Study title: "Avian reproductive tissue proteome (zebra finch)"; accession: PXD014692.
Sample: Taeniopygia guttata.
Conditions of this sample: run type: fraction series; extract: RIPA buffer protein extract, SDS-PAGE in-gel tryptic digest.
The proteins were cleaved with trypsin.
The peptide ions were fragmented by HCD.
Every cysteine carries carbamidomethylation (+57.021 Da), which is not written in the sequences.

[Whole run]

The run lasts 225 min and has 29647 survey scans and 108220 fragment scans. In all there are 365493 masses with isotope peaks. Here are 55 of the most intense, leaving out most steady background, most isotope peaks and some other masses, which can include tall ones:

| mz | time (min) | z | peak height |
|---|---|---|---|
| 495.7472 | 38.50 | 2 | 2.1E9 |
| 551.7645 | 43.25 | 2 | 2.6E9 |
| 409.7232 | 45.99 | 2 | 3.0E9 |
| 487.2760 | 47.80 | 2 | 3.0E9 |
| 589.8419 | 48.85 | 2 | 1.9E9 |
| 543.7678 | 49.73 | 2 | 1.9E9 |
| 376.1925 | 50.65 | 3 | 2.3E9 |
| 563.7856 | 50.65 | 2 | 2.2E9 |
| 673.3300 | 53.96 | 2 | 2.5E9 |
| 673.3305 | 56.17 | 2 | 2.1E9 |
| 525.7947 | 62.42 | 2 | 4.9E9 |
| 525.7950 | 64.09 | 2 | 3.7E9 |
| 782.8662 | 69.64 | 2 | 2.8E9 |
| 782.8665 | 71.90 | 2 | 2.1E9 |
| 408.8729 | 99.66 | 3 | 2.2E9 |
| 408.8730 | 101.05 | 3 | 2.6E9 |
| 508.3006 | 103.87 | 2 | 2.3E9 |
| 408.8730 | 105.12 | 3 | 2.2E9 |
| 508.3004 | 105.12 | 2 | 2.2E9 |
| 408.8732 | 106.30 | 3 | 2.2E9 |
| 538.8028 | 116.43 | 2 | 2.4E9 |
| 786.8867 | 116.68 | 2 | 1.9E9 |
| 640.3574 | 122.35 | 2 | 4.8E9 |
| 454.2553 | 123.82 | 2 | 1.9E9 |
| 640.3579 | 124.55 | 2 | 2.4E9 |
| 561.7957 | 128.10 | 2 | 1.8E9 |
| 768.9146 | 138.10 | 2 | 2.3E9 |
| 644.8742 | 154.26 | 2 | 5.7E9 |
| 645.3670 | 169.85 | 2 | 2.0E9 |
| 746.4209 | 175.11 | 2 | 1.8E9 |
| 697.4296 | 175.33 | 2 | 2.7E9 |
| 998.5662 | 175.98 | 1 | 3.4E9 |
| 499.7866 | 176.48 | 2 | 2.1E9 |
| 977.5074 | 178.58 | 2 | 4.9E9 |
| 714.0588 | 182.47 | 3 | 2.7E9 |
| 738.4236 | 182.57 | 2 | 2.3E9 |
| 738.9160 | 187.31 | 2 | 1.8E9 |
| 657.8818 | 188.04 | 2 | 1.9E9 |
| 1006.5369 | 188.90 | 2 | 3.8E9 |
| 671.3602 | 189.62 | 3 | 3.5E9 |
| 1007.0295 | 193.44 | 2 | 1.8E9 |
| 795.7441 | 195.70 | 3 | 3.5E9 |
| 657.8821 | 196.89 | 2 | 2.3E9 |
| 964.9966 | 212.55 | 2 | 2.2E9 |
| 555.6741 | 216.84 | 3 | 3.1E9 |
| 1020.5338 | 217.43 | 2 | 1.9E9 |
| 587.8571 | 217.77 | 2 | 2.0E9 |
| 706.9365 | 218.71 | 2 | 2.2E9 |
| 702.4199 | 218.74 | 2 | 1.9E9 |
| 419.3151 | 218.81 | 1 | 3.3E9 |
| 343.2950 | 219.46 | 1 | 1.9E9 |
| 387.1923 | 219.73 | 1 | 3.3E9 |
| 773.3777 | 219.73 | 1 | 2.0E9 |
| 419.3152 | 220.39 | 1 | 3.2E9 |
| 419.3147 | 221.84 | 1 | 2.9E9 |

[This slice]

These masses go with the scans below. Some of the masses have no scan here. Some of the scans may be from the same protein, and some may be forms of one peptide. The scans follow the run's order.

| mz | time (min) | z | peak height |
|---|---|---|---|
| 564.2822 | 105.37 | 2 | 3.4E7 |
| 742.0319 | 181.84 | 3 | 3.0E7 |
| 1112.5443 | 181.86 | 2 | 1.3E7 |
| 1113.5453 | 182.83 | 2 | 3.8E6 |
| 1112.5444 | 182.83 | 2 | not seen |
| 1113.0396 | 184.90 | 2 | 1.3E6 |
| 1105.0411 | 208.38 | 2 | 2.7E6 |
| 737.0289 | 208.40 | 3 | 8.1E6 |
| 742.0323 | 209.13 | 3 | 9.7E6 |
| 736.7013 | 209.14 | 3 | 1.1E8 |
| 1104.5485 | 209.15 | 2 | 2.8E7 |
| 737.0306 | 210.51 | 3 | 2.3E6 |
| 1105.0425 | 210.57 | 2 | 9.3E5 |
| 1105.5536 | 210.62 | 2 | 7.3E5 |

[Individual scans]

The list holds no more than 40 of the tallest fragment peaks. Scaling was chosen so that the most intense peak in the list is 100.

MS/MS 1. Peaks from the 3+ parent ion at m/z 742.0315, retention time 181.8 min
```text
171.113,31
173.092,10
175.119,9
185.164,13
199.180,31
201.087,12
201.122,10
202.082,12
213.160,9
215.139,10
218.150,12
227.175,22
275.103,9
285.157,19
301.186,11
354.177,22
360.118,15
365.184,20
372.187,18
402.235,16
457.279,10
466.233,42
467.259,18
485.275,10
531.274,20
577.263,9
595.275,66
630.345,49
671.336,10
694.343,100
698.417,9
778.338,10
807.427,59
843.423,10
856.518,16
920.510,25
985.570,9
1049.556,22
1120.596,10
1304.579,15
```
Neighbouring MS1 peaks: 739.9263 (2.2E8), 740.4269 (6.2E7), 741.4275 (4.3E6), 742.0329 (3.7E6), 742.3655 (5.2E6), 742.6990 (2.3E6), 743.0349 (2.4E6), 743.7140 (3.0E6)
Annotated peaks: y2 = 218.150, y3 = 365.184, y4 = 466.233, y5 = 595.275, y6 = 694.343, y7 = 807.427, y8 = 920.510, y9 = 1049.556, y10 = 1120.596, b2 = 171.113, b3 = 285.157, b4 = 372.187, b5 = 485.275, b7 = 671.336, b9 = 843.423, b13 = 1304.579, y2-NH3 = 201.122, y3-CH4SO = 301.186, y4-CH4SO = 402.235, y5-CH4SO = 531.274, y5-H2O = 577.263, y6-CH4SO = 630.345, y8-CH4SO = 856.518, b4-H2O = 354.177, b5-H2O = 467.259, a5 = 457.279, int AT = 173.092, int LV-CO = 185.164, int LL-CO = 199.180, int EA = 201.087, int NS = 202.082, int LV = 213.160, int LL = 227.175
Likeliest peptide: AVNSLGEATCTAELLVETM(ox)AK (prob. 99%)
Protein: Myosin light chain kinase, smooth muscle (MYLK, H0Z1F4)

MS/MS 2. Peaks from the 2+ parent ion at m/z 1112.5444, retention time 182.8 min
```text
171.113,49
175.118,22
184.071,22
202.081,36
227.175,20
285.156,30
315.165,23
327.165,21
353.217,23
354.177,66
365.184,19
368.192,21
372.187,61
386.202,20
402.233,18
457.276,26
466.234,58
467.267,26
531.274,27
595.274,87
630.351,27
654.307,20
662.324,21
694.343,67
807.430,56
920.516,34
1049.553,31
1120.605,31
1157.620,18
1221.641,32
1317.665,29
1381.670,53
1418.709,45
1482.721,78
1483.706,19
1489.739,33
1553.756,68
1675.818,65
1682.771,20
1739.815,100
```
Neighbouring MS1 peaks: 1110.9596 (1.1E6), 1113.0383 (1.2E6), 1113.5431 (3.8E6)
The same neutral mass as scan 1, in a different charge state. Shared peaks include that scan's y3, y4, y5, y6, y7, y8, y9 and y10.
Annotated peaks: y3 = 365.184, y4 = 466.234, y5 = 595.274, y6 = 694.343, y7 = 807.430, y8 = 920.516, y9 = 1049.553, y10 = 1120.605, y11 = 1221.641, y12 = 1381.670, y13 = 1482.721, y14 = 1553.756, y16 = 1739.815, b2 = 171.113, b3 = 285.156, b4 = 372.187, y4-CH4SO = 402.233, y5-CH4SO = 531.274, y6-CH4SO = 630.351, y12-CH4SO = 1317.665, y16-CH4SO = 1675.818, b4-H2O = 354.177, b5-H2O = 467.267, b7-NH3 = 654.307, int NS-H2O = 184.071, int NS = 202.081, int LL = 227.175, int NSL = 315.165
Likeliest peptide: AVNSLGEATCTAELLVETM(ox)AK (prob. 99%)
Protein: Myosin light chain kinase, smooth muscle (MYLK, H0Z1F4)

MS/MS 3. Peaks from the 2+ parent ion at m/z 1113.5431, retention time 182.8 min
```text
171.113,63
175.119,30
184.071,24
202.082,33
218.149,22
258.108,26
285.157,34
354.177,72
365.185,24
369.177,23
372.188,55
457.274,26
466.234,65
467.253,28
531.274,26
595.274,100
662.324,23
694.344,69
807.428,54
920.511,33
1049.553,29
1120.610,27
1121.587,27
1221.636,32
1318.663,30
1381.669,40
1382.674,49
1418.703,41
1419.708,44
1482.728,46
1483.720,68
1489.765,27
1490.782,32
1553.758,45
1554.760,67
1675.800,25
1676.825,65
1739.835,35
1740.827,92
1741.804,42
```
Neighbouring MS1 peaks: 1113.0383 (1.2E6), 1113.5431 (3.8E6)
Annotated peaks: y2 = 218.149, y3 = 365.185, y4 = 466.234, y5 = 595.274, y6 = 694.344, y7 = 807.428, y8 = 920.511, y9 = 1049.553, y11 = 1221.636, y12 = 1381.669, y13 = 1482.728, y14 = 1553.758, y16 = 1739.835, b2 = 171.113, b3 = 285.157, b4 = 372.188, y5-CH4SO = 531.274, y14-CH4SO = 1489.765, b4-H2O = 354.177, b17-H2O = 1740.827, int NS-H2O = 184.071, int NS = 202.082, int GEA = 258.108, y12 iso1 = 1382.674, y13 iso1 = 1483.720, y14 iso1 = 1554.760
Likeliest peptide: AVNSLGEATCTAELLVETM(ox)AK isolated at M+2 (prob. 99%)
Protein: Myosin light chain kinase, smooth muscle (MYLK, H0Z1F4)

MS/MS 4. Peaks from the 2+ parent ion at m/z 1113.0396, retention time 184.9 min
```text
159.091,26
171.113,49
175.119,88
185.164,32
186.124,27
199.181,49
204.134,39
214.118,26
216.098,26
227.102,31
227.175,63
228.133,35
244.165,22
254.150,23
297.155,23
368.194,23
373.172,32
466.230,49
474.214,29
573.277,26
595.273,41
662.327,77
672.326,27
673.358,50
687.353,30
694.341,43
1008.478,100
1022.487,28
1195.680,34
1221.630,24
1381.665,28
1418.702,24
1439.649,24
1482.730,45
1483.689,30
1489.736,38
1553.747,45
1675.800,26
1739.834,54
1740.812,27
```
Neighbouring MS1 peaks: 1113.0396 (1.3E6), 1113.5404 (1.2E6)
Relative to scan 2, the neutral mass is about 0.99 Da heavier. Recurring here: that scan's y4, y5, y6, y11, y12, y13, y14 and y16. Shifted by that mass: that scan's b4 to 373.172.
Annotated peaks: y4 = 466.230, y5 = 595.273, y6 = 694.341, y11 = 1221.630, y12 = 1381.665, y13 = 1482.730, y14 = 1553.747, y16 = 1739.834, b2 = 171.113, b4 = 373.172, b7 = 672.326
Likeliest peptide: AVN(deam)SLGEATCTAELLVETM(ox)AK (prob. 98%)
Protein: Myosin light chain kinase, smooth muscle (MYLK, H0Z1F4)

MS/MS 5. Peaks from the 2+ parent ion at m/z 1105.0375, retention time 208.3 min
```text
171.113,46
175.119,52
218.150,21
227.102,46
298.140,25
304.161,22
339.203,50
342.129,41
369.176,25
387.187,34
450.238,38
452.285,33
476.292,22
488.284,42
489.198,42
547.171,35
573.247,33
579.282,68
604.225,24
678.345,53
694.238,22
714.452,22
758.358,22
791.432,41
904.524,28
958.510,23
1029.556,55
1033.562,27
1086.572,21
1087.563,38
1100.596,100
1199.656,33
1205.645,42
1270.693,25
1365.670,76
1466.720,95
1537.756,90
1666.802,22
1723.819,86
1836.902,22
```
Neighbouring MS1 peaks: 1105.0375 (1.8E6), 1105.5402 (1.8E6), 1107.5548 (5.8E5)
Compared with scan 4, the neutral mass is about 16.00 Da lighter. The peaks in common include that scan's b2. Shifted by that mass: that scan's y5 to 579.282, y6 to 678.345, y11 to 1205.645, y12 to 1365.670, y13 to 1466.720.
Annotated peaks: y2 = 218.150, y4 = 450.238, y5 = 579.282, y6 = 678.345, y7 = 791.432, y8 = 904.524, y9 = 1033.562, y11 = 1205.645, y12 = 1365.670, y13 = 1466.720, y14 = 1537.756, y15 = 1666.802, y16 = 1723.819, y17 = 1836.902, b2 = 171.113, y10-NH3 = 1087.563, int SLGE = 387.187
Likeliest peptide: AVN(deam)SLGEATCTAELLVETMAK (prob. 90%); else AVNSLGEATCTAELLVETMAK isolated at M+1 (prob. 5%)
Deamidation and a 13C precursor both add about 1 Da.
Protein: Myosin light chain kinase, smooth muscle (MYLK, H0Z1F4)

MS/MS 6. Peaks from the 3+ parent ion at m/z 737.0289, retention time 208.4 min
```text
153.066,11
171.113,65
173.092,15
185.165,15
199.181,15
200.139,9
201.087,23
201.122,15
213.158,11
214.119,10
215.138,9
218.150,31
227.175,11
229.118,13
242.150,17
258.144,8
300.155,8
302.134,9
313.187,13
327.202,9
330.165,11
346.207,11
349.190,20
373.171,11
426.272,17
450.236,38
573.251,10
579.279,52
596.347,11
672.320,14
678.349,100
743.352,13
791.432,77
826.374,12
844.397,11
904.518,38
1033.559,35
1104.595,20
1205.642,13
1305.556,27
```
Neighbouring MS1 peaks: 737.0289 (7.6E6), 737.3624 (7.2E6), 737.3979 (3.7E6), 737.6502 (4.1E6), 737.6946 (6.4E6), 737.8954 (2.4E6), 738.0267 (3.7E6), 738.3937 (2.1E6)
Same neutral mass as scan 5, in a different charge state and at about the same time. The peaks in common include scan 5's y2, y4, y5, y6, y7, y8, y9 and y11.
Annotated peaks: y2 = 218.150, y3 = 349.190, y4 = 450.236, y5 = 579.279, y6 = 678.349, y7 = 791.432, y8 = 904.518, y9 = 1033.559, y10 = 1104.595, y11 = 1205.642, b2 = 171.113, b4 = 373.171, b7 = 672.320, b8 = 743.352, b9 = 844.397, b13 = 1305.556, y2-H2O = 200.139, y2-NH3 = 201.122, a3 = 258.144, int AT = 173.092, int LV-CO = 185.165, int LL-CO = 199.181, int EA = 201.087, int LV = 213.158, int LL = 227.175, int VE = 229.118, int LGE = 300.155, int VN(deam)S = 302.134, int VET = 330.165
Likeliest peptide: AVN(deam)SLGEATCTAELLVETMAK (prob. 98%)
Protein: Myosin light chain kinase, smooth muscle (MYLK, H0Z1F4)

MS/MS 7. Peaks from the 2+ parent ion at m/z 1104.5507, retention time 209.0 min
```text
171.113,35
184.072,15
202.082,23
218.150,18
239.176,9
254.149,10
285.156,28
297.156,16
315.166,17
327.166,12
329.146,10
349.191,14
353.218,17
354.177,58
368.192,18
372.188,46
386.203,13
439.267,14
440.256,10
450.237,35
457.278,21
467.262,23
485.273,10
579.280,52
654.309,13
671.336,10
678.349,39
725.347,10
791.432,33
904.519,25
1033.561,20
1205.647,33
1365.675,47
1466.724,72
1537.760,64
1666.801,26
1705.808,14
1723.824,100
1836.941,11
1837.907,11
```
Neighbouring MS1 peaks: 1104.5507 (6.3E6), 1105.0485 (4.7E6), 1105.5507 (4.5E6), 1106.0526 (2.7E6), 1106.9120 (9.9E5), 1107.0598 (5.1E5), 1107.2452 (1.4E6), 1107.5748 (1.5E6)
Against scan 5, the neutral mass is about 0.97 Da lighter. Shared peaks include that scan's y8, y9, y11, y12, y13, y14, y15 and y16.
Annotated peaks: y2 = 218.150, y3 = 349.191, y4 = 450.237, y5 = 579.280, y6 = 678.349, y7 = 791.432, y8 = 904.519, y9 = 1033.561, y11 = 1205.647, y12 = 1365.675, y13 = 1466.724, y14 = 1537.760, y15 = 1666.801, y16 = 1723.824, b2 = 171.113, b3 = 285.156, b4 = 372.188, b5 = 485.273, b7 = 671.336, y16-H2O = 1705.808, b4-H2O = 354.177, b5-H2O = 467.262, b7-NH3 = 654.309, b8-NH3 = 725.347, a5 = 457.278, int NS-H2O = 184.072, int NS = 202.082, int NSL-H2O = 297.156, int NSL = 315.166
Likeliest peptide: AVNSLGEATCTAELLVETMAK (prob. 99%)
Protein: Myosin light chain kinase, smooth muscle (MYLK, H0Z1F4)

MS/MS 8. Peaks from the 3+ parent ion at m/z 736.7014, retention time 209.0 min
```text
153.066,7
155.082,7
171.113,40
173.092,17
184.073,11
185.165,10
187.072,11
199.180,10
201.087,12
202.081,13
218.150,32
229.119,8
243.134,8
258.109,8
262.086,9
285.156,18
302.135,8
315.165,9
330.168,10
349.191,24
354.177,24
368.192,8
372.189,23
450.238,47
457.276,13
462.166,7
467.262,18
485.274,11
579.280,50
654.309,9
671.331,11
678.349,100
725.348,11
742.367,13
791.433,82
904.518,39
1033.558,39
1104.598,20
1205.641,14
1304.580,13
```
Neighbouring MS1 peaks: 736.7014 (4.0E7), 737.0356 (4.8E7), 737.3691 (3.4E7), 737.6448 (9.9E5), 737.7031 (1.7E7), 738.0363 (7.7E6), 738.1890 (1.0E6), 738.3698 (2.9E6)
The same neutral mass as scan 7, in a different charge state and at about the same time. Recurring here: that scan's y3, y4, y5, y6, y7, y8, y9 and y11.
Annotated peaks: y2 = 218.150, y3 = 349.191, y4 = 450.238, y5 = 579.280, y6 = 678.349, y7 = 791.433, y8 = 904.518, y9 = 1033.558, y10 = 1104.598, y11 = 1205.641, b2 = 171.113, b3 = 285.156, b4 = 372.189, b5 = 485.274, b7 = 671.331, b8 = 742.367, b13 = 1304.580, b4-H2O = 354.177, b5-H2O = 467.262, b7-NH3 = 654.309, b8-NH3 = 725.348, a5 = 457.276, int AT-H2O = 155.082, int AT = 173.092, int NS-H2O = 184.073, int GE = 187.072, int EA = 201.087, int NS = 202.081, int VE = 229.119, int EL = 243.134, int GEA = 258.109, int TC = 262.086, int EAT = 302.135, int NSL = 315.165, int VET = 330.168, int EATC = 462.166
Likeliest peptide: AVNSLGEATCTAELLVETMAK (prob. 99%)
Protein: Myosin light chain kinase, smooth muscle (MYLK, H0Z1F4)

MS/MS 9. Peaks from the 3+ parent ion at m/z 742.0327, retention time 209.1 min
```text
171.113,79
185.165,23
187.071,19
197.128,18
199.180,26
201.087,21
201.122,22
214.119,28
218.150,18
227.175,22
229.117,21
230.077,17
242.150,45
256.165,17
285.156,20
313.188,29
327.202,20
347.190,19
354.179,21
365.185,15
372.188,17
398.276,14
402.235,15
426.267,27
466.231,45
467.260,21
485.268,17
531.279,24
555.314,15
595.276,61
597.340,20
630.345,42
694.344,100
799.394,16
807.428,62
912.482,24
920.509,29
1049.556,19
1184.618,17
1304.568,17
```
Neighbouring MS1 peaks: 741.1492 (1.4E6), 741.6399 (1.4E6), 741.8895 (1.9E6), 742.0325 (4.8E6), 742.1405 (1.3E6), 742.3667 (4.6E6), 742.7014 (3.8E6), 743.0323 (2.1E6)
Same neutral mass as scan 2, at another charge, but 26 min later. Recurring here: scan 2's b4, y3, y4, y5, y6, y7, y8 and y9.
Annotated peaks: y2 = 218.150, y3 = 365.185, y4 = 466.231, y5 = 595.276, y6 = 694.344, y7 = 807.428, y8 = 920.509, y9 = 1049.556, b2 = 171.113, b3 = 285.156, b4 = 372.188, b5 = 485.268, b13 = 1304.568, y2-NH3 = 201.122, y4-CH4SO = 402.235, y5-CH4SO = 531.279, y6-CH4SO = 630.345, b4-H2O = 354.179, b5-H2O = 467.260, int GE = 187.071, int LL-CO = 199.180, int EA = 201.087, int VN = 214.119, int LL = 227.175, int VE = 229.117
Likeliest peptide: AVNSLGEATCTAELLVETM(ox)AK (prob. 99%)
Protein: Myosin light chain kinase, smooth muscle (MYLK, H0Z1F4)

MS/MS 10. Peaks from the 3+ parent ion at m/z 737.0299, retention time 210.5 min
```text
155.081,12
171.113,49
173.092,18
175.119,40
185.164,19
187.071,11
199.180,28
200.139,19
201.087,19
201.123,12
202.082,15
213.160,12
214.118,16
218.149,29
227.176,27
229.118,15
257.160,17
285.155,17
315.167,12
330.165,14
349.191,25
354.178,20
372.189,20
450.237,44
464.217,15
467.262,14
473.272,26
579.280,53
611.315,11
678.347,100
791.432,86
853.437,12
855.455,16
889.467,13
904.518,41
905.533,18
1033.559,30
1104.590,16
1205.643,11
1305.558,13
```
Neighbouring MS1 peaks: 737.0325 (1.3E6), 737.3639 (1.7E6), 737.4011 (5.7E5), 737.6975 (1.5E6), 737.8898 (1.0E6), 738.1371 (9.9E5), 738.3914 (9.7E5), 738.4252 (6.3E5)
Annotated peaks: y2 = 218.149, y3 = 349.191, y4 = 450.237, y5 = 579.280, y6 = 678.347, y7 = 791.432, y8 = 904.518, y9 = 1033.559, y10 = 1104.590, y11 = 1205.643, b2 = 171.113, b3 = 285.155, b4 = 372.189, y2-H2O = 200.139, y2-NH3 = 201.123, b4-H2O = 354.178, b5-H2O = 467.262, a3 = 257.160, int AT-H2O = 155.081, int AT = 173.092, int LV-CO = 185.164, int GE = 187.071, int LL-CO = 199.180, int EA = 201.087, int NS = 202.082, int LV = 213.160, int VN = 214.118, int LL = 227.176, int VE = 229.118, int NSL = 315.167, int VET = 330.165
Likeliest peptide: AVNSLGEATCTAELLVETMAK isolated at M+1 (prob. 99%)
Protein: Myosin light chain kinase, smooth muscle (MYLK, H0Z1F4)

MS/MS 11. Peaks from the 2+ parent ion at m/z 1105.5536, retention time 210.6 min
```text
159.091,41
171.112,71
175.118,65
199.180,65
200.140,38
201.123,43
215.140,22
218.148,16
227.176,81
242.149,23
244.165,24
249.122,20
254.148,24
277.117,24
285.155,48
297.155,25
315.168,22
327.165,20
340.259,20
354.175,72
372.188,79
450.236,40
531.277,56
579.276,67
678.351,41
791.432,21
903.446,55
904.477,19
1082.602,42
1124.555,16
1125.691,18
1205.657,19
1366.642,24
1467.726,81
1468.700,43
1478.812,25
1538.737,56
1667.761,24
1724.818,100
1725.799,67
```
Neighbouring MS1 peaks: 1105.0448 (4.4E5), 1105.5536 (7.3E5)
Annotated peaks: y2 = 218.148, y4 = 450.236, y5 = 579.276, y6 = 678.351, y7 = 791.432, y11 = 1205.657, b2 = 171.112, b3 = 285.155, b4 = 372.188, y2-H2O = 200.140, y2-NH3 = 201.123, b4-H2O = 354.175, int NSL-H2O = 297.155, int NSL = 315.168
Likeliest peptide: AVNSLGEATCTAELLVETMAK isolated at M+2 (prob. 90%)
Protein: Myosin light chain kinase, smooth muscle (MYLK, H0Z1F4)

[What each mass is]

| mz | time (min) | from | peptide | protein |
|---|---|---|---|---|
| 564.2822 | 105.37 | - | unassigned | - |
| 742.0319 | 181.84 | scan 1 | AVNSLGEATCTAELLVETM(ox)AK | MYLK |
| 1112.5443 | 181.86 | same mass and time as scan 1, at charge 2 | AVNSLGEATCTAELLVETM(ox)AK | MYLK |
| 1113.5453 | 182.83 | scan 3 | AVNSLGEATCTAELLVETM(ox)AK isolated at M+2 | MYLK |
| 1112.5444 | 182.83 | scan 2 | AVNSLGEATCTAELLVETM(ox)AK | MYLK |
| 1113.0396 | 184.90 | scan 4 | AVN(deam)SLGEATCTAELLVETM(ox)AK | MYLK |
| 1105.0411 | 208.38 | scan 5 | AVN(deam)SLGEATCTAELLVETMAK | MYLK |
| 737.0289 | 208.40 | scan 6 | AVN(deam)SLGEATCTAELLVETMAK | MYLK |
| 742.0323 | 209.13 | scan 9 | AVNSLGEATCTAELLVETM(ox)AK | MYLK |
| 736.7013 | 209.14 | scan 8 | AVNSLGEATCTAELLVETMAK | MYLK |
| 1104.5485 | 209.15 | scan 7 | AVNSLGEATCTAELLVETMAK | MYLK |
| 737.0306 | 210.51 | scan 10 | AVNSLGEATCTAELLVETMAK isolated at M+1 | MYLK |
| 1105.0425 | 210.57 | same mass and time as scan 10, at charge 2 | AVNSLGEATCTAELLVETMAK isolated at M+1 | MYLK |
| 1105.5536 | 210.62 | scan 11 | AVNSLGEATCTAELLVETMAK isolated at M+2 | MYLK |